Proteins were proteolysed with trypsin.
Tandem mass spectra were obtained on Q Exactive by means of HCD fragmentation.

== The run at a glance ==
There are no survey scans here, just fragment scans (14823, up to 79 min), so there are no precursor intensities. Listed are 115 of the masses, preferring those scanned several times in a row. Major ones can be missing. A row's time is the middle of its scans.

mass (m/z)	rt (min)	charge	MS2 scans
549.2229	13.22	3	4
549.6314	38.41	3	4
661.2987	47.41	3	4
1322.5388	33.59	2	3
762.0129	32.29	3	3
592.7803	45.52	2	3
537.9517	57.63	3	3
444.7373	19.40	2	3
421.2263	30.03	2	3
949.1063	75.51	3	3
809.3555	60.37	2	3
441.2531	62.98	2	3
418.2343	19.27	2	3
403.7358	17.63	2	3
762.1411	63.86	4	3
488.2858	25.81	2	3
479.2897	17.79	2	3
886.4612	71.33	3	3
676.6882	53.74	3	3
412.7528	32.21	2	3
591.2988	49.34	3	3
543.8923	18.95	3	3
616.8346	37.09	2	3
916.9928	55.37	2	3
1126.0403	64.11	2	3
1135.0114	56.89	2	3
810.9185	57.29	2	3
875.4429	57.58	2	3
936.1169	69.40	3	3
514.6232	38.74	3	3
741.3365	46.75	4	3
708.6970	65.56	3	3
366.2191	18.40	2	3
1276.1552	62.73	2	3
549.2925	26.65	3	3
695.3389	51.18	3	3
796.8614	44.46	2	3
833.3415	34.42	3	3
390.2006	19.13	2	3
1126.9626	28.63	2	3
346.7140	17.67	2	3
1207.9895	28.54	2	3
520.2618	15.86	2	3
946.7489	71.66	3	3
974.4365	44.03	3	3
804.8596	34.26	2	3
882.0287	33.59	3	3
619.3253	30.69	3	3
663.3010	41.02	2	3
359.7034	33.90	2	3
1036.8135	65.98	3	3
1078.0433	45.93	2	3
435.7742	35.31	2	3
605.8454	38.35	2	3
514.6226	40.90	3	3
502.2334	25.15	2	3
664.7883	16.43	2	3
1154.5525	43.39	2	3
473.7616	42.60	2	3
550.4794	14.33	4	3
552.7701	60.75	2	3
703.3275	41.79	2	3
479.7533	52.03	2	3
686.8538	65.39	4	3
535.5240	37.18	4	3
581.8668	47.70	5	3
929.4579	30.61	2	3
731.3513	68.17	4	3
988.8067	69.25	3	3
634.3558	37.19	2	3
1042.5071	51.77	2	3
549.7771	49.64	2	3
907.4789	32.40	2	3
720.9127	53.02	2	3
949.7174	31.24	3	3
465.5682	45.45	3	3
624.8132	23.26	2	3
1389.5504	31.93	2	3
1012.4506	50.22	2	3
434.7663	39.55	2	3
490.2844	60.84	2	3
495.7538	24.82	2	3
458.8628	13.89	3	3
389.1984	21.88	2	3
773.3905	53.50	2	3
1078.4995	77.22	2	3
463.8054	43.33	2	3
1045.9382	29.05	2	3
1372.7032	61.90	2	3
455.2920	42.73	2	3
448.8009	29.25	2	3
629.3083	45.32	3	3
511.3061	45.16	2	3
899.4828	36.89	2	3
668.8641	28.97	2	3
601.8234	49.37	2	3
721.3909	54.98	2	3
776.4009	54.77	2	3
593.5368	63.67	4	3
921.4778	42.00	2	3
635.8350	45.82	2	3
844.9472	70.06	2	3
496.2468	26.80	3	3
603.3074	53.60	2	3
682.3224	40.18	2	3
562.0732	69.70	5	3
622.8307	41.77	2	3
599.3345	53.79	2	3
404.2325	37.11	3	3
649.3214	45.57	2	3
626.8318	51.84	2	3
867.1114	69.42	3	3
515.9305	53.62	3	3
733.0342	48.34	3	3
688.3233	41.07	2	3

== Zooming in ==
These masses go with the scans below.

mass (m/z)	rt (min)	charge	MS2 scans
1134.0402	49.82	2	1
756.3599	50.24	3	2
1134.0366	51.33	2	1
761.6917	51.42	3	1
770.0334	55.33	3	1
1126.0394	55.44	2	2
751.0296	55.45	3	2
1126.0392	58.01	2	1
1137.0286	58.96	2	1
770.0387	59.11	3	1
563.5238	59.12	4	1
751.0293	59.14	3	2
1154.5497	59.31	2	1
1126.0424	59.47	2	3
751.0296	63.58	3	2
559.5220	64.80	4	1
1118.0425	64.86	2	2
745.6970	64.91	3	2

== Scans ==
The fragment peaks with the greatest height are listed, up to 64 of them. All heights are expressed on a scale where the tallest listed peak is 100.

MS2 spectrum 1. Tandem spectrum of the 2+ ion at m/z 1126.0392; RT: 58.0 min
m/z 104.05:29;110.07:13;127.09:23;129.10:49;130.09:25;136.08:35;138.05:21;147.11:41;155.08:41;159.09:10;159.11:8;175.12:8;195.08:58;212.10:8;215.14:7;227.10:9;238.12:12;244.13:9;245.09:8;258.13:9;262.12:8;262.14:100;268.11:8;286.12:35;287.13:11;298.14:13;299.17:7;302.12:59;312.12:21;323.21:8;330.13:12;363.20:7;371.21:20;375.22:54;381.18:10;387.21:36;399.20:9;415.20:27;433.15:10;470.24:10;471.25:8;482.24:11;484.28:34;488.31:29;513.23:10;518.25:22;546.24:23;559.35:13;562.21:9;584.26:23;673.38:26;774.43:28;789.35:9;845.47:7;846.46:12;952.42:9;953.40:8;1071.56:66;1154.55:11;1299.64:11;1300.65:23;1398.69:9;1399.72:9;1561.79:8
Annotated peaks: 147.11 y1 +K, 262.14 y2 +D, 375.22 y3 +I, 488.31 y4 +L, 559.35 y5 +A, 673.38 y6 +N, 774.43 y7 +T, 845.47 y8 +A, 1071.56 y10 +PE, 1299.64 y12 +NN, 1561.79 y14 +YV, 155.08 b2 +GP, 286.12 b3 +M, 399.20 b4 +I, 546.24 b5 +M[+15.9949], 952.42 b9, 129.10 y1-H2O, 130.09 y1-NH3, 244.13 y2-H2O, 268.11 b3-H2O, 482.24 b5-CH4SO, 789.35 b8-CH4SO, 127.09 a2, 258.13 a3, 371.21 a4, 518.25 a5, 212.10 internal NP, 227.10 internal PE, 287.13 internal ATN, 298.14 internal PEA, 299.17 internal NAL, 513.23 internal PEATN, 584.26 internal PEATNA, 104.05 immonium M, 136.08 immonium Y
Best match: GPMIM[+15.9949]SGYVNNPEATNALIDK - low, 55%; GPM[+15.9949]IMSGYVNNPEATNALIDK - low, 45%
The peaks do not settle the modification site.

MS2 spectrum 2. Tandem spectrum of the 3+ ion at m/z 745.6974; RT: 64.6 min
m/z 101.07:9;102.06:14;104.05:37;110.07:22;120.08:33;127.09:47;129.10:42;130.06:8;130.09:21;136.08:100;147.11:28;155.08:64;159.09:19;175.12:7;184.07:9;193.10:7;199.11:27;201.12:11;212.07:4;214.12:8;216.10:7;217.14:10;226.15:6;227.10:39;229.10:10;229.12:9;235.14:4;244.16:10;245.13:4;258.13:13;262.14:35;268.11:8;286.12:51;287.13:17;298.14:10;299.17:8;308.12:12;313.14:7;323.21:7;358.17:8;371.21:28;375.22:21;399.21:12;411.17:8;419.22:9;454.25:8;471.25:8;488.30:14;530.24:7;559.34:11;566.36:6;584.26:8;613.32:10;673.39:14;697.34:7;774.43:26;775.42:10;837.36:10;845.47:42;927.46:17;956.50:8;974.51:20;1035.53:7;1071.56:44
Annotated peaks: 147.11 y1 +K, 262.14 y2 +D, 375.22 y3 +I, 488.30 y4 +L, 559.34 y5 +A, 673.39 y6 +N, 774.43 y7 +T, 845.47 y8 +A, 974.51 y9 +E, 1071.56 y10 +P, 155.08 b2 +GP, 286.12 b3 +M, 399.21 b4 +I, 530.24 b5 +M, 837.36 b8 +SGY, 129.10 y1-H2O, 130.09 y1-NH3, 956.50 y9-H2O, 268.11 b3-H2O, 127.09 a2, 258.13 a3, 371.21 a4, 199.11 internal PE-CO, 201.12 internal ID-CO, 214.12 internal VN, 216.10 internal TN, 217.14 internal MI-CO, 227.10 internal PE, 229.12 internal ID, 245.13 internal MI, 287.13 internal ATN, 298.14 internal PEA, 299.17 internal NAL, 308.12 internal SGY, 358.17 internal ATNA, 584.26 internal PEATNA, 102.06 immonium E, 104.05 immonium M, 136.08 immonium Y
Best match: GPMIMSGYVNNPEATNALIDK - high, 99%

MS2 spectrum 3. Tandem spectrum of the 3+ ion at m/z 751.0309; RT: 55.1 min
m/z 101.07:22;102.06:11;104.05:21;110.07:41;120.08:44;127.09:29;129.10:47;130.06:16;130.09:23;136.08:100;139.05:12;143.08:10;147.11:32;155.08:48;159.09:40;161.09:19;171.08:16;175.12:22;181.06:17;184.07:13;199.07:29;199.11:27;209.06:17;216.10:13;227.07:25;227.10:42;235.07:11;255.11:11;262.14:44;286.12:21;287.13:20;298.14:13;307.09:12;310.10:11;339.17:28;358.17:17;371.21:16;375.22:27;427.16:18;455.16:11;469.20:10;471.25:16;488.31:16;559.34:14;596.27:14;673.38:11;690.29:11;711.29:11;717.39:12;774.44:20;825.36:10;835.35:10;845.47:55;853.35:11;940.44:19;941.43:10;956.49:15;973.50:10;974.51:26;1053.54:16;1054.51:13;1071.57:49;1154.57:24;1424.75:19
Against scan 2, this peptide measures about 16.00 Da heavier. Recurring here: scan 2's y3, y4, y5, y6, y7, y8, y9 and y10. Shifted by that mass: that scan's b8 to 853.35.
Annotated peaks: 147.11 y1 +K, 262.14 y2 +D, 375.22 y3 +I, 488.31 y4 +L, 559.34 y5 +A, 673.38 y6 +N, 774.44 y7 +T, 845.47 y8 +A, 974.51 y9 +E, 1071.57 y10 +P, 155.08 b2 +GP, 286.12 b3 +M, 690.29 b7, 853.35 b8 +Y, 129.10 y1-H2O, 130.09 y1-NH3, 956.49 y9-H2O, 835.35 b8-H2O, 127.09 a2, 825.36 a8, 199.11 internal PE-CO, 216.10 internal TN, 227.10 internal PE, 235.07 internal M[+15.9949]S, 287.13 internal ATN, 298.14 internal PEA, 358.17 internal ATNA, 455.16 internal M[+15.9949]SGY, 102.06 immonium E, 104.05 immonium M, 136.08 immonium Y
Best match: GPMIM[+15.9949]SGYVNNPEATNALIDK - fairly high, 95%

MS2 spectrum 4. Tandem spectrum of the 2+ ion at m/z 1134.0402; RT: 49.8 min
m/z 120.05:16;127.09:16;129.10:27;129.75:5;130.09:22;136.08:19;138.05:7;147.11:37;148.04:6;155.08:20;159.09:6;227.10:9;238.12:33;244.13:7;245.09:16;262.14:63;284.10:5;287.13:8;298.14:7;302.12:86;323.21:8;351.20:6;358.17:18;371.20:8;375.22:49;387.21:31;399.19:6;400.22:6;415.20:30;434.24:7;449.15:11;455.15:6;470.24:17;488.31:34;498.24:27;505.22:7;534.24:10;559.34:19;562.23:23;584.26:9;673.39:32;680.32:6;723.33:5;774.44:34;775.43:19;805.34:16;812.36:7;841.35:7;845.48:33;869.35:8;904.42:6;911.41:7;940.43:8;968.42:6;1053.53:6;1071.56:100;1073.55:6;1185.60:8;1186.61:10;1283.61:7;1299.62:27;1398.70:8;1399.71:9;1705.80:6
Compared with scan 3, the neutral mass is about 15.99 Da heavier. Recurring here: scan 3's y2, y3, y4, y5, y6, y7, y8 and y10. Shifted by that mass: scan 3's b3 to 302.12, b8 to 869.35.
Annotated peaks: 147.11 y1 +K, 262.14 y2 +D, 375.22 y3 +I, 488.31 y4 +L, 559.34 y5 +A, 673.39 y6 +N, 774.44 y7 +T, 845.48 y8 +A, 1071.56 y10 +PE, 1185.60 y11 +N, 155.08 b2 +GP, 302.12 b3 +M[+15.9949], 415.20 b4 +I, 562.23 b5 +M[+15.9949], 869.35 b8 +SGY, 968.42 b9 +V, 129.10 y1-H2O, 130.09 y1-NH3, 244.13 y2-H2O, 238.12 b3-CH4SO, 284.10 b3-H2O, 351.20 b4-CH4SO, 498.24 b5-CH4SO, 127.09 a2, 387.21 a4, 534.24 a5, 841.35 a8, 940.43 a9, 227.10 internal PE, 245.09 internal PM[+15.9949], 287.13 internal ATN, 298.14 internal PEA, 358.17 internal ATNA, 399.19 internal PEAT, 400.22 internal TNAL, 505.22 internal PM[+15.9949]IM[+15.9949], 584.26 internal PEATNA, 136.08 immonium Y, 1186.61 y11 13C
Best match: GPM[+15.9949]IM[+15.9949]SGYVNNPEATNALIDK - high, 99%

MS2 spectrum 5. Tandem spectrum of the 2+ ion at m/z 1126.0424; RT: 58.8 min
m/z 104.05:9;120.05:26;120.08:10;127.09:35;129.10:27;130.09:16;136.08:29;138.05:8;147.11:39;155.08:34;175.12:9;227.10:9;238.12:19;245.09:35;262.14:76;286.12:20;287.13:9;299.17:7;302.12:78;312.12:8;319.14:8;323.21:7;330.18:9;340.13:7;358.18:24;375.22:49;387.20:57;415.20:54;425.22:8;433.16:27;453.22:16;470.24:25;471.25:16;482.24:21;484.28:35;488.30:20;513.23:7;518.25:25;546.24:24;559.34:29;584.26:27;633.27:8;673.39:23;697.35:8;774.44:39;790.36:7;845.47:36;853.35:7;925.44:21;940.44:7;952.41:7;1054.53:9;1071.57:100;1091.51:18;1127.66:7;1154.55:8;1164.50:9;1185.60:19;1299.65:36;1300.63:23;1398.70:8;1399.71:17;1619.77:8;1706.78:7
Same neutral mass as scan 3, in a different charge state, but 4 min later. A modification may sit on another residue here, which would move the fragments between the two sites. Recurring here: scan 3's y2, y3, y4, y5, y6, y7, y8 and y10.
Annotated peaks: 147.11 y1 +K, 262.14 y2 +D, 375.22 y3 +I, 488.30 y4 +L, 559.34 y5 +A, 673.39 y6 +N, 774.44 y7 +T, 845.47 y8 +A, 1071.57 y10 +PE, 1185.60 y11 +N, 1299.65 y12 +N, 155.08 b2 +GP, 302.12 b3 +M[+15.9949], 415.20 b4 +I, 546.24 b5 +M, 633.27 b6 +S, 853.35 b8 +GY, 129.10 y1-H2O, 130.09 y1-NH3, 1054.53 y10-NH3, 238.12 b3-CH4SO, 482.24 b5-CH4SO, 127.09 a2, 387.20 a4, 518.25 a5, 227.10 internal PE, 245.09 internal PM[+15.9949], 287.13 internal ATN, 299.17 internal NAL, 358.18 internal PM[+15.9949]I, 513.23 internal PEATN, 584.26 internal PEATNA, 104.05 immonium M, 136.08 immonium Y
Best match: GPM[+15.9949]IMSGYVNNPEATNALIDK - high, 98%

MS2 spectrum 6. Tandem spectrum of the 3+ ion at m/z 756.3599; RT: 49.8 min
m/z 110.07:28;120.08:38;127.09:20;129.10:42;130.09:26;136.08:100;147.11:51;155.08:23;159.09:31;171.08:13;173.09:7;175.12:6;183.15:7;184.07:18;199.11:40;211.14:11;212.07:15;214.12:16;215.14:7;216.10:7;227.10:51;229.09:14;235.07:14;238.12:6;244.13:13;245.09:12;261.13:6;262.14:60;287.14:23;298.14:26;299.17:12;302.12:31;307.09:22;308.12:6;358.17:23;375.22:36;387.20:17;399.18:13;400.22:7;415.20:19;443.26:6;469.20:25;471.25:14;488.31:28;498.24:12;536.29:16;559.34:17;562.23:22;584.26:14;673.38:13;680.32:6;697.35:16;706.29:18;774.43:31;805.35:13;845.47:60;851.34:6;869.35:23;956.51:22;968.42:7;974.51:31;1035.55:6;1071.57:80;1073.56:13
Same neutral mass as scan 4, in a different charge state and at about the same time. The peaks in common include that scan's y2, y3, y4, y5, y6, y7, y8 and y10.
Annotated peaks: 147.11 y1 +K, 262.14 y2 +D, 375.22 y3 +I, 488.31 y4 +L, 559.34 y5 +A, 673.38 y6 +N, 774.43 y7 +T, 845.47 y8 +A, 974.51 y9 +E, 1071.57 y10 +P, 536.29 y10(2+), 155.08 b2 +GP, 302.12 b3 +M[+15.9949], 415.20 b4 +I, 562.23 b5 +M[+15.9949], 706.29 b7 +SG, 869.35 b8 +Y, 968.42 b9 +V, 129.10 y1-H2O, 130.09 y1-NH3, 244.13 y2-H2O, 238.12 b3-CH4SO, 498.24 b5-CH4SO, 805.35 b8-CH4SO, 851.34 b8-H2O, 127.09 a2, 387.20 a4, 173.09 internal AT, 199.11 internal PE-CO, 214.12 internal VN, 216.10 internal TN, 227.10 internal PE, 229.09 internal NN, 235.07 internal M[+15.9949]S, 245.09 internal PM[+15.9949], 261.13 internal M[+15.9949]I, 287.14 internal ATN, 298.14 internal PEA, 299.17 internal NAL, 308.12 internal SGY, 358.17 internal PM[+15.9949]I, 399.18 internal PEAT, 400.22 internal TNAL, 584.26 internal PEATNA, 136.08 immonium Y
Best match: GPM[+15.9949]IM[+15.9949]SGYVNNPEATNALIDK - high, 99%

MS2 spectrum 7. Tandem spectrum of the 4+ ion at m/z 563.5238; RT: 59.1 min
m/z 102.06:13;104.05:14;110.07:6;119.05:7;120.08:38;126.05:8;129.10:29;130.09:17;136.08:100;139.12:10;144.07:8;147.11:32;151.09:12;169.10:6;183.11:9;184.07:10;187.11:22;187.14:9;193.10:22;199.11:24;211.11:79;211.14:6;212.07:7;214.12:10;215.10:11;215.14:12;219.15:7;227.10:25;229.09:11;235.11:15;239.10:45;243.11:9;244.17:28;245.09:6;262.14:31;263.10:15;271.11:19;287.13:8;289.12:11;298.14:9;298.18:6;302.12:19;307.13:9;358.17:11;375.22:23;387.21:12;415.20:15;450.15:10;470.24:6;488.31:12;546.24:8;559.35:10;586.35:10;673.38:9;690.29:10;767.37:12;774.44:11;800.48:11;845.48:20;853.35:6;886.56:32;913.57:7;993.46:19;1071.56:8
The same neutral mass as scan 5, in a different charge state and at about the same time. The peaks in common include that scan's y2, y3, y4, y5, y6, y7, y8 and y10.
Annotated peaks: 147.11 y1 +K, 262.14 y2 +D, 375.22 y3 +I, 488.31 y4 +L, 559.35 y5 +A, 673.38 y6 +N, 774.44 y7 +T, 845.48 y8 +A, 1071.56 y10 +PE, 302.12 b3 +GPM[+15.9949], 415.20 b4 +I, 546.24 b5 +M, 690.29 b7 +SG, 853.35 b8 +Y, 129.10 y1-H2O, 130.09 y1-NH3, 387.21 a4, 287.13 internal ATN, 298.14 internal PEA, 358.17 internal ATNA, 102.06 immonium E, 104.05 immonium M, 136.08 immonium Y
Best match: GPM[+15.9949]IMSGYVNNPEATNALIDK - high, 98%

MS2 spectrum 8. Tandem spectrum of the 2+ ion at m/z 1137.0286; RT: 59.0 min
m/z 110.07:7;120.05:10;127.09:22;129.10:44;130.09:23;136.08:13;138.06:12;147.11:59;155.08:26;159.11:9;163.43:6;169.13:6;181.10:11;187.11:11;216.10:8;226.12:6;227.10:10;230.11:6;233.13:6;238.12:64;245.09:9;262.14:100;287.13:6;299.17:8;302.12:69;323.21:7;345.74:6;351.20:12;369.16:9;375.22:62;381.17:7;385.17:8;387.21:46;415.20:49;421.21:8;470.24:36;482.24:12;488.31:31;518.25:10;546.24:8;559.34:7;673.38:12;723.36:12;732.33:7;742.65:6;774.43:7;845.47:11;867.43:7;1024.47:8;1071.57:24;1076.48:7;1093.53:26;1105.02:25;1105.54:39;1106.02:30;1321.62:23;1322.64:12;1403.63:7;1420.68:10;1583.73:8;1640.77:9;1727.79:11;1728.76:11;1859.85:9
Relative to scan 4, this peptide measures about 5.98 Da heavier. The peaks in common include scan 4's y1, y2, y3, y4, y5, y6, y7 and y8.
Annotated peaks: 147.11 y1 +K, 262.14 y2 +D, 375.22 y3 +I, 488.31 y4 +L, 559.34 y5 +A, 673.38 y6 +N, 774.43 y7 +T, 845.47 y8 +A, 1093.53 y10 +PE[+21.9819], 1321.62 y12 +NN, 1420.68 y13 +V, 1640.77 y15 +GY, 1727.79 y16 +S, 155.08 b2 +GP, 302.12 b3 +M[+15.9949], 415.20 b4 +I, 546.24 b5 +M, 129.10 y1-H2O, 130.09 y1-NH3, 238.12 b3-CH4SO, 351.20 b4-CH4SO, 482.24 b5-CH4SO, 127.09 a2, 387.21 a4, 518.25 a5, 1105.02 p-CH4SO(2+), 216.10 internal TN, 245.09 internal PM[+15.9949], 287.13 internal ATN, 299.17 internal NAL, 136.08 immonium Y
Best match: GPM[+15.9949]IMSGYVNNPEATNALIDK, carrying a sodium ion in place of a proton (+21.982 Da) at an undetermined site - fairly high, 90%

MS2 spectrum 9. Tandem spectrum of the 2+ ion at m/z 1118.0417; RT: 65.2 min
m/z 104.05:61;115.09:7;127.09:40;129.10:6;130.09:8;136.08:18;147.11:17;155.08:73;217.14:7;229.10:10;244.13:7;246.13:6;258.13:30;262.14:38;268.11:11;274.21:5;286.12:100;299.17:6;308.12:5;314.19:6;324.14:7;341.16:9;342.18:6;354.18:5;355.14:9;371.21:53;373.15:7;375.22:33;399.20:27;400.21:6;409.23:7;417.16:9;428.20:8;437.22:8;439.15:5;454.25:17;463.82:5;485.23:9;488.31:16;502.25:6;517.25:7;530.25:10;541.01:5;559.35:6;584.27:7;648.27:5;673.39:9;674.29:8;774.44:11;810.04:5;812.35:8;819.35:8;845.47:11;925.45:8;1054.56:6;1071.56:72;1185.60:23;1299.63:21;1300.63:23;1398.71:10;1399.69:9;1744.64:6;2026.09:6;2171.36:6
The same neutral mass as scan 2, at another charge. The peaks in common include scan 2's y2, y3, y4, y5, y6, y7, y8 and y10.
Annotated peaks: 147.11 y1 +K, 262.14 y2 +D, 375.22 y3 +I, 488.31 y4 +L, 559.35 y5 +A, 673.39 y6 +N, 774.44 y7 +T, 845.47 y8 +A, 1071.56 y10 +PE, 1185.60 y11 +N, 1299.63 y12 +N, 1398.71 y13 +V, 155.08 b2 +GP, 286.12 b3 +M, 399.20 b4 +I, 530.25 b5 +M, 674.29 b7 +SG, 129.10 y1-H2O, 130.09 y1-NH3, 244.13 y2-H2O, 1054.56 y10-NH3, 268.11 b3-H2O, 819.35 b8-H2O, 127.09 a2, 258.13 a3, 371.21 a4, 502.25 a5, 229.10 internal PM, 299.17 internal NAL, 342.18 internal PMI, 584.27 internal PEATNA, 104.05 immonium M, 136.08 immonium Y, 1300.63 y12 13C
Best match: GPMIMSGYVNNPEATNALIDK - high, 99%

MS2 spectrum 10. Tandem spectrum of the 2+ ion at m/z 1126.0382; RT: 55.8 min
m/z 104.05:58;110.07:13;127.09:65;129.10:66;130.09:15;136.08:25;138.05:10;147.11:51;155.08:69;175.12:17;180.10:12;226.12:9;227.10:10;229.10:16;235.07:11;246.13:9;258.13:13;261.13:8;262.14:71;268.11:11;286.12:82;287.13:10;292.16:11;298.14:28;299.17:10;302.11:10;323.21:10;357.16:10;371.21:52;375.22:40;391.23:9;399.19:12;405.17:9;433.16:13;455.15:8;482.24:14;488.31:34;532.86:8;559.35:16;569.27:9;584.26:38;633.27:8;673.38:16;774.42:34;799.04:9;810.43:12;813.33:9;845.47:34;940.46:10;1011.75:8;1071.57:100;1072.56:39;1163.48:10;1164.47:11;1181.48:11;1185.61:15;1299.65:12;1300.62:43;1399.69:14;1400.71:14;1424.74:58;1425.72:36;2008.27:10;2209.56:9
Same neutral mass as scan 7, in a different charge state, but 3 min earlier. A modification may sit on another residue here, which would move the fragments between the two sites. Recurring here: that scan's y2, y3, y4, y5, y6, y7, y8 and y10.
Annotated peaks: 147.11 y1 +K, 262.14 y2 +D, 375.22 y3 +I, 488.31 y4 +L, 559.35 y5 +A, 673.38 y6 +N, 774.42 y7 +T, 845.47 y8 +A, 1071.57 y10 +PE, 1185.61 y11 +N, 1299.65 y12 +N, 155.08 b2 +GP, 286.12 b3 +M, 633.27 b6 +IM[+15.9949]S, 129.10 y1-H2O, 130.09 y1-NH3, 268.11 b3-H2O, 482.24 b5-CH4SO, 1163.48 b11-NH3, 127.09 a2, 258.13 a3, 227.10 internal PE, 229.10 internal PM, 235.07 internal M[+15.9949]S, 287.13 internal ATN, 298.14 internal PEA, 299.17 internal NAL, 584.26 internal PEATNA, 104.05 immonium M, 136.08 immonium Y, 1164.47 b11-NH3 13C
Best match: GPMIM[+15.9949]SGYVNNPEATNALIDK - high, 98%

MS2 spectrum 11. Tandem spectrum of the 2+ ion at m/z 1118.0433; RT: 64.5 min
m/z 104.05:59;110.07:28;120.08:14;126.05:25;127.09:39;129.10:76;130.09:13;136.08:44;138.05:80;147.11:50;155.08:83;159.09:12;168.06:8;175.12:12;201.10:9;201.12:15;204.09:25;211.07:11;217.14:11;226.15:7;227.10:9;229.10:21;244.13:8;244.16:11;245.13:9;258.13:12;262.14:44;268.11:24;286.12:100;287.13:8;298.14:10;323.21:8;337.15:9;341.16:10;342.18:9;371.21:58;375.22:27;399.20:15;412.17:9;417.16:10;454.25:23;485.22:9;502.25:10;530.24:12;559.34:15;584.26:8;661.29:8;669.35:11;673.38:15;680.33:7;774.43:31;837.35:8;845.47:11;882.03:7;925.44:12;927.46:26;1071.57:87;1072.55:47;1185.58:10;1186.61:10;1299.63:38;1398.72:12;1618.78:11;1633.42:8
Same neutral mass as scan 2, at another charge and at about the same time. Recurring here: that scan's y1, y2, y3, y5, y6, y7, y8 and y10.
Annotated peaks: 147.11 y1 +K, 262.14 y2 +D, 375.22 y3 +I, 559.34 y5 +AL, 673.38 y6 +N, 774.43 y7 +T, 845.47 y8 +A, 1071.57 y10 +PE, 1299.63 y12 +NN, 1398.72 y13 +V, 1618.78 y15 +GY, 155.08 b2 +GP, 286.12 b3 +M, 399.20 b4 +I, 530.24 b5 +M, 837.35 b8 +SGY, 129.10 y1-H2O, 130.09 y1-NH3, 244.13 y2-H2O, 268.11 b3-H2O, 127.09 a2, 258.13 a3, 371.21 a4, 502.25 a5, 201.10 internal PM-CO, 217.14 internal MI-CO, 227.10 internal PE, 229.10 internal PM, 245.13 internal MI, 342.18 internal PMI, 584.26 internal PEATNA, 104.05 immonium M, 136.08 immonium Y
Best match: GPMIMSGYVNNPEATNALIDK - high, 99%

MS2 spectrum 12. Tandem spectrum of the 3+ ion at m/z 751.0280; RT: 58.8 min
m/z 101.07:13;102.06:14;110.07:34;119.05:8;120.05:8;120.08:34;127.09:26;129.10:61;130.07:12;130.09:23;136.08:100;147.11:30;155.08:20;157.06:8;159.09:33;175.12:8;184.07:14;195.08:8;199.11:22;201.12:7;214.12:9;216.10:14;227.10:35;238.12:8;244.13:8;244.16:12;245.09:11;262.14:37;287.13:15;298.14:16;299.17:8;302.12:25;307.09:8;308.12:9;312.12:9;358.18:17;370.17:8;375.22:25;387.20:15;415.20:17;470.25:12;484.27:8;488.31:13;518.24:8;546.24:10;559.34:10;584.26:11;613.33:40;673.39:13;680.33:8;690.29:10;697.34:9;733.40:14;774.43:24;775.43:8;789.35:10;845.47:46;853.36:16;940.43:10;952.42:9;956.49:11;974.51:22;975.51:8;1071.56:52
The same neutral mass as scan 10, in a different charge state, but 3 min later. A modification may sit on another residue here, which would move the fragments between the two sites. Shared peaks include that scan's y2, y3, y4, y5, y6, y7, y8 and y10.
Annotated peaks: 147.11 y1 +K, 262.14 y2 +D, 375.22 y3 +I, 488.31 y4 +L, 559.34 y5 +A, 673.39 y6 +N, 774.43 y7 +T, 845.47 y8 +A, 974.51 y9 +E, 1071.56 y10 +P, 155.08 b2 +GP, 302.12 b3 +M[+15.9949], 415.20 b4 +I, 546.24 b5 +M, 690.29 b7 +SG, 853.36 b8 +Y, 129.10 y1-H2O, 130.09 y1-NH3, 244.13 y2-H2O, 238.12 b3-CH4SO, 789.35 b8-CH4SO, 127.09 a2, 387.20 a4, 518.24 a5, 199.11 internal PE-CO, 214.12 internal VN, 216.10 internal TN, 227.10 internal PE, 245.09 internal PM[+15.9949], 287.13 internal ATN, 298.14 internal PEA, 299.17 internal NAL, 308.12 internal SGY, 584.26 internal PEATNA, 102.06 immonium E, 136.08 immonium Y
Best match: GPM[+15.9949]IMSGYVNNPEATNALIDK - high, 99%

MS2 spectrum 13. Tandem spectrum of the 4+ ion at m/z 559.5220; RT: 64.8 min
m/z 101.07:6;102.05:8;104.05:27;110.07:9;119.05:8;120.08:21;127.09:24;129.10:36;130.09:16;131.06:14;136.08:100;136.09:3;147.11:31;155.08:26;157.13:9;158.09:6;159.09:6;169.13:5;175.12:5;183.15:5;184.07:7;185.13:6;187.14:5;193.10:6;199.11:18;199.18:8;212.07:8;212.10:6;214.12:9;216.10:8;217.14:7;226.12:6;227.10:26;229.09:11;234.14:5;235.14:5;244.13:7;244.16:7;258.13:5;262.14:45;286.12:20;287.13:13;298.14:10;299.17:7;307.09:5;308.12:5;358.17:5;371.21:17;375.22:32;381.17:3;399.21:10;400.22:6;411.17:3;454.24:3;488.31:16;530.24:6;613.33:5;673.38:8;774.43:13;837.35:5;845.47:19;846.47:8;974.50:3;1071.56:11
The same neutral mass as scan 9, at another charge and at about the same time. The peaks in common include that scan's y1, y2, y3, y4, y6, y7, y8 and y10.
Annotated peaks: 147.11 y1 +K, 262.14 y2 +D, 375.22 y3 +I, 488.31 y4 +L, 673.38 y6 +NA, 774.43 y7 +T, 845.47 y8 +A, 974.50 y9 +E, 1071.56 y10 +P, 155.08 b2 +GP, 286.12 b3 +M, 399.21 b4 +I, 530.24 b5 +M, 837.35 b8 +SGY, 129.10 y1-H2O, 130.09 y1-NH3, 244.13 y2-H2O, 127.09 a2, 258.13 a3, 371.21 a4, 157.13 internal AL-CO, 185.13 internal AL, 199.11 internal PE-CO, 212.10 internal NP, 214.12 internal VN, 216.10 internal TN, 227.10 internal PE, 229.09 internal NN, 287.13 internal ATN, 298.14 internal PEA, 299.17 internal NAL, 308.12 internal SGY, 358.17 internal ATNA, 400.22 internal TNAL, 102.05 immonium E, 104.05 immonium M, 136.08 immonium Y
Best match: GPMIMSGYVNNPEATNALIDK - high, 99%

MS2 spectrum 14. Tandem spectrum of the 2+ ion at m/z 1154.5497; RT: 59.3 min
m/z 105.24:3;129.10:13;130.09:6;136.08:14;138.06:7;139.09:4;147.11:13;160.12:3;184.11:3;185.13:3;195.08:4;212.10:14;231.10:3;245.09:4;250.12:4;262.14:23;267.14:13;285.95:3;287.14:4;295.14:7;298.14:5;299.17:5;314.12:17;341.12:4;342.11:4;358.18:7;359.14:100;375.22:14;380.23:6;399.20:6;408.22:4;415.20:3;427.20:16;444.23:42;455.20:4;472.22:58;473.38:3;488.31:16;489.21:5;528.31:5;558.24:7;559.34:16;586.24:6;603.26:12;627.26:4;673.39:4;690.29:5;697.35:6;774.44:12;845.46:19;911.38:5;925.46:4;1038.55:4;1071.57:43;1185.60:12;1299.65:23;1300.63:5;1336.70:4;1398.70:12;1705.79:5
Compared with scan 4, this peptide measures about 41.02 Da heavier. The peaks in common include that scan's y3, y4, y5, y6, y7, y8, y10 and y11. Shifted by that mass: that scan's b5 to 603.26.
Annotated peaks: 147.11 y1 +K, 262.14 y2 +D, 375.22 y3 +I, 488.31 y4 +L, 559.34 y5 +A, 673.39 y6 +N, 774.44 y7 +T, 845.46 y8 +A, 1071.57 y10 +PE, 1185.60 y11 +N, 1299.65 y12 +N, 1398.70 y13 +V, 212.10 b2 +[+57.0215]-GP, 359.14 b3 +M[+15.9949], 472.22 b4 +I, 603.26 b5 +M, 690.29 b6 +S, 129.10 y1-H2O, 130.09 y1-NH3, 295.14 b3-CH4SO, 341.12 b3-H2O, 408.22 b4-CH4SO, 184.11 a2, 444.23 a4, 185.13 internal AL, 245.09 internal PM[+15.9949], 287.14 internal ATN, 298.14 internal PEA, 299.17 internal NAL, 358.18 internal PM[+15.9949]I, 136.08 immonium Y
Best match: [+57.0215]-GPM[+15.9949]IMSGYVNNPEATNALIDK - medium, 70%; anything else - very low, 30%

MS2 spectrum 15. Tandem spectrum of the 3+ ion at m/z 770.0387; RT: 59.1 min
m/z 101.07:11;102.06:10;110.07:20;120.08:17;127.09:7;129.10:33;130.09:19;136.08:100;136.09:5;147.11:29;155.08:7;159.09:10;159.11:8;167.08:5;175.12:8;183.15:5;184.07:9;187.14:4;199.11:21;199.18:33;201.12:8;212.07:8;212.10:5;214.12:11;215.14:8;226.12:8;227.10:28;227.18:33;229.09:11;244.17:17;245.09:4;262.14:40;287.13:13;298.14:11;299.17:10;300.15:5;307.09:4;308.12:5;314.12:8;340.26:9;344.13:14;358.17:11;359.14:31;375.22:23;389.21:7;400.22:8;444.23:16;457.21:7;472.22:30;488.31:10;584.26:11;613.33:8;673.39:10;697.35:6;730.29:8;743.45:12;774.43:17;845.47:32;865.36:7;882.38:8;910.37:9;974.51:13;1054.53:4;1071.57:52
Compared with scan 4, this peptide measures about 41.03 Da heavier. Recurring here: scan 4's y1, y2, y3, y4, y6, y7, y8 and y10. Shifted by that mass: scan 4's b8 to 910.37.
Annotated peaks: 147.11 y1 +K, 262.14 y2 +D, 375.22 y3 +I, 488.31 y4 +L, 673.39 y6 +NA, 774.43 y7 +T, 845.47 y8 +A, 974.51 y9 +E, 1071.57 y10 +P, 212.10 b2 +[+57.0215]-GP, 359.14 b3 +M[+15.9949], 472.22 b4 +I, 910.37 b8, 129.10 y1-H2O, 130.09 y1-NH3, 1054.53 y10-NH3, 444.23 a4, 882.38 a8, 199.11 internal PE-CO, 199.18 internal LI-CO, 214.12 internal VN, 227.10 internal PE, 227.18 internal LI, 229.09 internal NN, 245.09 internal PM[+15.9949], 287.13 internal ATN, 298.14 internal PEA, 299.17 internal NAL, 308.12 internal SGY, 358.17 internal ATNA, 400.22 internal TNAL, 584.26 internal PEATNA, 102.06 immonium E, 136.08 immonium Y
Best match: [+57.0215]-GPM[+15.9949]IMSGYVNNPEATNALIDK - medium, 70%; anything else - very low, 30%

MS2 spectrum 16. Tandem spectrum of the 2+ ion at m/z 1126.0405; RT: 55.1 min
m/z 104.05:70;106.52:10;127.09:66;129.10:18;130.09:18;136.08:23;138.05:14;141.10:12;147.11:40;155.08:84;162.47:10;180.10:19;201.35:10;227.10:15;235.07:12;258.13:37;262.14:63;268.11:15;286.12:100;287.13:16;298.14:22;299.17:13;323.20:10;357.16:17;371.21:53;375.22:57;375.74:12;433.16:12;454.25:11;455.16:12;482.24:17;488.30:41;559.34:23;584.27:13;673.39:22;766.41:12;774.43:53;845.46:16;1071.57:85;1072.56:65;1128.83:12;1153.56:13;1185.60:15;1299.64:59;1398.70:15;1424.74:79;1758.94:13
The same neutral mass as scan 7, at another charge, but 4 min earlier. A modification may sit on another residue here, which would move the fragments between the two sites. Recurring here: that scan's y2, y3, y4, y5, y6, y7, y8 and y10.
Annotated peaks: 147.11 y1 +K, 262.14 y2 +D, 375.22 y3 +I, 488.30 y4 +L, 559.34 y5 +A, 673.39 y6 +N, 774.43 y7 +T, 845.46 y8 +A, 1071.57 y10 +PE, 1185.60 y11 +N, 1299.64 y12 +N, 1398.70 y13 +V, 155.08 b2 +GP, 286.12 b3 +M, 129.10 y1-H2O, 130.09 y1-NH3, 268.11 b3-H2O, 482.24 b5-CH4SO, 127.09 a2, 258.13 a3, 227.10 internal PE, 235.07 internal M[+15.9949]S, 298.14 internal PEA, 299.17 internal NAL, 455.16 internal M[+15.9949]SGY, 584.27 internal PEATNA, 104.05 immonium M, 136.08 immonium Y
Best match: GPMIM[+15.9949]SGYVNNPEATNALIDK - high, 99%

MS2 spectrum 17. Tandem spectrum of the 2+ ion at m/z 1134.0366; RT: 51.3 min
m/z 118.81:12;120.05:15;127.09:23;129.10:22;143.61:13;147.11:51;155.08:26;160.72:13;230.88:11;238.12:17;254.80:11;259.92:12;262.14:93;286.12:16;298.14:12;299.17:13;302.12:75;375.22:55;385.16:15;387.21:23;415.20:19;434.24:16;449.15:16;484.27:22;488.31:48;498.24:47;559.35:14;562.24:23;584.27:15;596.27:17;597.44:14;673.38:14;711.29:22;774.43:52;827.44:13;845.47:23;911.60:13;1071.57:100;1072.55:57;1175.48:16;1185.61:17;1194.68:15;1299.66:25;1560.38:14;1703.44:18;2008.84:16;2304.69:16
Same neutral mass as scan 6, at another charge, but 2 min later. Recurring here: scan 6's y2, y3, y4, y5, y6, y7, y8 and y10.
Annotated peaks: 147.11 y1 +K, 262.14 y2 +D, 375.22 y3 +I, 488.31 y4 +L, 559.35 y5 +A, 673.38 y6 +N, 774.43 y7 +T, 845.47 y8 +A, 1071.57 y10 +PE, 1185.61 y11 +N, 1299.66 y12 +N, 155.08 b2 +GP, 302.12 b3 +M[+15.9949], 415.20 b4 +I, 562.24 b5 +M[+15.9949], 129.10 y1-H2O, 238.12 b3-CH4SO, 498.24 b5-CH4SO, 127.09 a2, 387.21 a4, 298.14 internal PEA, 299.17 internal NAL, 584.27 internal PEATNA
Best match: GPM[+15.9949]IM[+15.9949]SGYVNNPEATNALIDK - high, 99%

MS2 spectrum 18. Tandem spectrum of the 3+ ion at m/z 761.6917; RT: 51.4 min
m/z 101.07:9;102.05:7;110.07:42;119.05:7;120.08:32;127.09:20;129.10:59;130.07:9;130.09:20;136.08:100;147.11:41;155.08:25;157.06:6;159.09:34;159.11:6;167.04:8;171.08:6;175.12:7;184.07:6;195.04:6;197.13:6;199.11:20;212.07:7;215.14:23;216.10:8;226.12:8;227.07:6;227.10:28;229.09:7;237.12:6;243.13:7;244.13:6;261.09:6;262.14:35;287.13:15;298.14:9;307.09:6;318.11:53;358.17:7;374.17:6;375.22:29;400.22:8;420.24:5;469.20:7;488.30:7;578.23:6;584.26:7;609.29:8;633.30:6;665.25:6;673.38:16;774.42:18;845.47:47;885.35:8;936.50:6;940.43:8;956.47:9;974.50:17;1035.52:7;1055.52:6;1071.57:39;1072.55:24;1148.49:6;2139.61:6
Relative to scan 4, this peptide measures about 15.99 Da heavier. Recurring here: scan 4's y1, y2, y3, y4, y6, y7, y8 and y10. Shifted by that mass: scan 4's b3 to 318.11, b5 to 578.23, b8 to 885.35.
Annotated peaks: 147.11 y1 +K, 262.14 y2 +D, 375.22 y3 +I, 488.30 y4 +L, 673.38 y6 +NA, 774.42 y7 +T, 845.47 y8 +A, 974.50 y9 +E, 1071.57 y10 +P, 155.08 b2 +GP, 318.11 b3 +M[+31.9898], 578.23 b5 +IM[+15.9949], 665.25 b6 +S, 885.35 b8 +GY, 129.10 y1-H2O, 130.09 y1-NH3, 244.13 y2-H2O, 127.09 a2, 199.11 internal PE-CO, 216.10 internal TN, 227.10 internal PE, 229.09 internal NN, 261.09 internal PM[+31.9898], 287.13 internal ATN, 298.14 internal PEA, 358.17 internal ATNA, 374.17 internal PM[+31.9898]I, 400.22 internal TNAL, 584.26 internal PEATNA, 102.05 immonium E, 136.08 immonium Y
Best match: GPM[+31.9898]IM[+15.9949]SGYVNNPEATNALIDK - fairly high, 90%

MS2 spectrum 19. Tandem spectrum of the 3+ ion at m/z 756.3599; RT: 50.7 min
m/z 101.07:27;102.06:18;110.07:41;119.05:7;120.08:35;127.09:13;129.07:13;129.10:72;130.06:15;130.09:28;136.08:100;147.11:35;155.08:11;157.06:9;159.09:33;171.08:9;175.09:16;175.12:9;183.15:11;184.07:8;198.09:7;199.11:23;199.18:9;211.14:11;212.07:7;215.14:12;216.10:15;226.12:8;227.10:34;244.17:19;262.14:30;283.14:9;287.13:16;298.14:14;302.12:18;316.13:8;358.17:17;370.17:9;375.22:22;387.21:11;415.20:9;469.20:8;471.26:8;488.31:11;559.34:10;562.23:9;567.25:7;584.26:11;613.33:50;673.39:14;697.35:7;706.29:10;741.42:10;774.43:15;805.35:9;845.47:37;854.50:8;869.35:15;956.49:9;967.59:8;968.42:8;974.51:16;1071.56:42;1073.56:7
The same precursor as scan 6. Recurring here: scan 6's y3, y4, y5, y6, y7, y8, y9 and y10.
Annotated peaks: 147.11 y1 +K, 262.14 y2 +D, 375.22 y3 +I, 488.31 y4 +L, 559.34 y5 +A, 673.39 y6 +N, 774.43 y7 +T, 845.47 y8 +A, 974.51 y9 +E, 1071.56 y10 +P, 155.08 b2 +GP, 302.12 b3 +M[+15.9949], 415.20 b4 +I, 562.23 b5 +M[+15.9949], 706.29 b7 +SG, 869.35 b8 +Y, 968.42 b9 +V, 129.10 y1-H2O, 130.09 y1-NH3, 956.49 y9-H2O, 805.35 b8-CH4SO, 127.09 a2, 387.21 a4, 198.09 internal TN-H2O, 199.11 internal PE-CO, 216.10 internal TN, 227.10 internal PE, 287.13 internal ATN, 298.14 internal PEA, 358.17 internal ATNA, 584.26 internal PEATNA, 102.06 immonium E, 136.08 immonium Y
Best match: GPM[+15.9949]IM[+15.9949]SGYVNNPEATNALIDK - high, 99%

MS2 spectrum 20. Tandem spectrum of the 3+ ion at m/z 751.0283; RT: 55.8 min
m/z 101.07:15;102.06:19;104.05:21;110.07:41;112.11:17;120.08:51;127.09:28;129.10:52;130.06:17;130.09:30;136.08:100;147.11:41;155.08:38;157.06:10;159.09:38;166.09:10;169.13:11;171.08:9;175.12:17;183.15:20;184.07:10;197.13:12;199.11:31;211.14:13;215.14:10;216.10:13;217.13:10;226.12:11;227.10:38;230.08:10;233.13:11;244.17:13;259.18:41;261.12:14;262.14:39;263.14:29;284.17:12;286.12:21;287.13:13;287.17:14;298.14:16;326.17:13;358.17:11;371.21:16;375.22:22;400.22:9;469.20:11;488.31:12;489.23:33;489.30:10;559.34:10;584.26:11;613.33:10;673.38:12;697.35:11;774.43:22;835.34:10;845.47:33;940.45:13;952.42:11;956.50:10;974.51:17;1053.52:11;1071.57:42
The same precursor as scan 12, but 3 min earlier. A modification may sit on another residue here, which would move the fragments between the two sites. Recurring here: scan 12's y3, y4, y5, y6, y7, y8, y9 and y10.
Annotated peaks: 147.11 y1 +K, 262.14 y2 +D, 375.22 y3 +I, 488.31 y4 +L, 559.34 y5 +A, 673.38 y6 +N, 774.43 y7 +T, 845.47 y8 +A, 974.51 y9 +E, 1071.57 y10 +P, 155.08 b2 +GP, 286.12 b3 +M, 952.42 b9, 129.10 y1-H2O, 130.09 y1-NH3, 956.50 y9-H2O, 835.34 b8-H2O, 127.09 a2, 287.13 internal ATN, 298.14 internal PEA, 358.17 internal ATNA, 400.22 internal TNAL, 584.26 internal PEATNA, 102.06 immonium E, 104.05 immonium M, 136.08 immonium Y
Best match: GPMIM[+15.9949]SGYVNNPEATNALIDK - fairly high, 95%

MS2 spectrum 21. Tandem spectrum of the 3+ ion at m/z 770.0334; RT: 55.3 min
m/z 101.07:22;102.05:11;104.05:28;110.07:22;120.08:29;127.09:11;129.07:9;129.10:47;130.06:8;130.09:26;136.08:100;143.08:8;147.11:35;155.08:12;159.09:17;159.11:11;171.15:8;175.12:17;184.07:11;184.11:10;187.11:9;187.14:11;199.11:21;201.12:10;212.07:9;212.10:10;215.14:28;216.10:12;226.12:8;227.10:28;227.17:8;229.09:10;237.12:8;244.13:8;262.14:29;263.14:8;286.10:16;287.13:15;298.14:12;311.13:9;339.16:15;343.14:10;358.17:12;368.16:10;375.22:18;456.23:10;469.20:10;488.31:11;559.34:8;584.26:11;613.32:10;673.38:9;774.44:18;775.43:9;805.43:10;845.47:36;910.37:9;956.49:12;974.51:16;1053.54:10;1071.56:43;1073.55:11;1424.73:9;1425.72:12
Relative to scan 4, this peptide measures about 41.01 Da heavier. The peaks in common include scan 4's y2, y3, y4, y5, y6, y7, y8 and y10. Shifted by that mass: scan 4's b8 to 910.37.
Annotated peaks: 147.11 y1 +K, 262.14 y2 +D, 375.22 y3 +I, 488.31 y4 +L, 559.34 y5 +A, 673.38 y6 +N, 774.44 y7 +T, 845.47 y8 +A, 974.51 y9 +E, 1071.56 y10 +P, 212.10 b2 +[+57.0215]-GP, 343.14 b3 +M, 456.23 b4 +I, 910.37 b8, 129.10 y1-H2O, 130.09 y1-NH3, 244.13 y2-H2O, 956.49 y9-H2O, 1053.54 y10-H2O, 184.11 a2, 199.11 internal PE-CO, 216.10 internal TN, 227.10 internal PE, 227.17 internal LI, 229.09 internal NN, 263.14 internal YV, 287.13 internal ATN, 298.14 internal PEA, 358.17 internal ATNA, 584.26 internal PEATNA, 102.05 immonium E, 104.05 immonium M, 136.08 immonium Y
Best match: [+57.0215]-GPMIM[+15.9949]SGYVNNPEATNALIDK - medium, 70%; anything else - very low, 30%

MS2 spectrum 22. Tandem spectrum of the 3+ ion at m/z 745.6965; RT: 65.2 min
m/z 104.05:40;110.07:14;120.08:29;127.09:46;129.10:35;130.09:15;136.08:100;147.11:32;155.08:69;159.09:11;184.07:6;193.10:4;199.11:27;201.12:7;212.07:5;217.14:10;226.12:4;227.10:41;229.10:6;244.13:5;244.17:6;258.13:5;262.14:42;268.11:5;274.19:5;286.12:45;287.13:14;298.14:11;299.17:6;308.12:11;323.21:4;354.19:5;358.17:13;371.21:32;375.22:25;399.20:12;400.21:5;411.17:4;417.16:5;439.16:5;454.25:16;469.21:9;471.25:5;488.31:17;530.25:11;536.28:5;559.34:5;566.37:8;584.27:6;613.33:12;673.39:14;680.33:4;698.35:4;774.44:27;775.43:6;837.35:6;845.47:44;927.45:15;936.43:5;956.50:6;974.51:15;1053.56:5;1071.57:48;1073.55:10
Same neutral mass as scan 9, in a different charge state and at about the same time. Recurring here: that scan's y2, y3, y4, y5, y6, y7, y8 and y10.
Annotated peaks: 147.11 y1 +K, 262.14 y2 +D, 375.22 y3 +I, 488.31 y4 +L, 559.34 y5 +A, 673.39 y6 +N, 774.44 y7 +T, 845.47 y8 +A, 974.51 y9 +E, 1071.57 y10 +P, 536.28 y10(2+), 155.08 b2 +GP, 286.12 b3 +M, 399.20 b4 +I, 530.25 b5 +M, 837.35 b8 +SGY, 936.43 b9 +V, 129.10 y1-H2O, 130.09 y1-NH3, 244.13 y2-H2O, 956.50 y9-H2O, 1053.56 y10-H2O, 268.11 b3-H2O, 127.09 a2, 258.13 a3, 371.21 a4, 199.11 internal PE-CO, 227.10 internal PE, 229.10 internal PM, 287.13 internal ATN, 298.14 internal PEA, 299.17 internal NAL, 308.12 internal SGY, 358.17 internal ATNA, 400.21 internal TNAL, 584.27 internal PEATNA, 104.05 immonium M, 136.08 immonium Y
Best match: GPMIMSGYVNNPEATNALIDK - high, 99%

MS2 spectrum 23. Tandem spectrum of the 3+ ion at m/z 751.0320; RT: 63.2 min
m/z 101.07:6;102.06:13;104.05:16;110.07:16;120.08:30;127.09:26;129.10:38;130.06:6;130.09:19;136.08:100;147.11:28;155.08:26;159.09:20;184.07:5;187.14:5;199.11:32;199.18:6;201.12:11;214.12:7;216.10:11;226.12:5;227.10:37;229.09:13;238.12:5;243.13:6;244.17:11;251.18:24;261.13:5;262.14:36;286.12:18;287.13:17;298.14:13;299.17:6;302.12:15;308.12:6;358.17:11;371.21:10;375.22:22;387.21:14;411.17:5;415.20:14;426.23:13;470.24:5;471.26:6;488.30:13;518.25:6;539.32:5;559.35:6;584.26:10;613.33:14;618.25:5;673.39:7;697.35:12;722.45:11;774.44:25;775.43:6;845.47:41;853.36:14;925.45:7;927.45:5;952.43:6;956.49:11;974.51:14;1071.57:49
The same precursor as scan 3, but 8 min later. A modification may sit on another residue here, which would move the fragments between the two sites. Shared peaks include that scan's y3, y4, y5, y6, y7, y8, y9 and y10.
Annotated peaks: 147.11 y1 +K, 262.14 y2 +D, 375.22 y3 +I, 488.30 y4 +L, 559.35 y5 +A, 673.39 y6 +N, 774.44 y7 +T, 845.47 y8 +A, 974.51 y9 +E, 1071.57 y10 +P, 155.08 b2 +GP, 302.12 b3 +M[+15.9949], 415.20 b4 +I, 853.36 b8, 952.43 b9 +V, 129.10 y1-H2O, 130.09 y1-NH3, 956.49 y9-H2O, 238.12 b3-CH4SO, 127.09 a2, 387.21 a4, 199.11 internal PE-CO, 214.12 internal VN, 216.10 internal TN, 227.10 internal PE, 229.09 internal NN, 261.13 internal M[+15.9949]I, 287.13 internal ATN, 298.14 internal PEA, 299.17 internal NAL, 308.12 internal SGY, 358.17 internal ATNA, 102.06 immonium E, 104.05 immonium M, 136.08 immonium Y
Best match: GPM[+15.9949]IMSGYVNNPEATNALIDK - fairly high, 90%; GPMIM[+15.9949]SGYVNNPEATNALIDK - very low, 5%
The peaks do not settle the modification site.

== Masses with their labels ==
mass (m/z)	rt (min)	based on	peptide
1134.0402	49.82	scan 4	GPM[+15.9949]IM[+15.9949]SGYVNNPEATNALIDK
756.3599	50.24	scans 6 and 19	GPM[+15.9949]IM[+15.9949]SGYVNNPEATNALIDK
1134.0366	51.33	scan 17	GPM[+15.9949]IM[+15.9949]SGYVNNPEATNALIDK
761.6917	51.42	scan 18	GPM[+31.9898]IM[+15.9949]SGYVNNPEATNALIDK
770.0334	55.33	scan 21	[+57.0215]-GPMIM[+15.9949]SGYVNNPEATNALIDK (uncertain)
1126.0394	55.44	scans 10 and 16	GPMIM[+15.9949]SGYVNNPEATNALIDK
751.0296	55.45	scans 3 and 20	GPMIM[+15.9949]SGYVNNPEATNALIDK
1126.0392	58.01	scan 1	GPMIM[+15.9949]SGYVNNPEATNALIDK (site uncertain)
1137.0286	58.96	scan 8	GPM[+15.9949]IMSGYVNNPEATNALIDK with a sodium ion in place of a proton (+21.982 Da); the site is not settled
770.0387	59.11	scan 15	[+57.0215]-GPM[+15.9949]IMSGYVNNPEATNALIDK (uncertain)
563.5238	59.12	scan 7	GPM[+15.9949]IMSGYVNNPEATNALIDK
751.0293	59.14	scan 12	GPM[+15.9949]IMSGYVNNPEATNALIDK
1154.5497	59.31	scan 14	[+57.0215]-GPM[+15.9949]IMSGYVNNPEATNALIDK (uncertain)
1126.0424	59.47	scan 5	GPM[+15.9949]IMSGYVNNPEATNALIDK
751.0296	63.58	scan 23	GPM[+15.9949]IMSGYVNNPEATNALIDK (site uncertain)
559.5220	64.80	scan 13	GPMIMSGYVNNPEATNALIDK
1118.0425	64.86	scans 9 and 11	GPMIMSGYVNNPEATNALIDK
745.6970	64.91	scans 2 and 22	GPMIMSGYVNNPEATNALIDK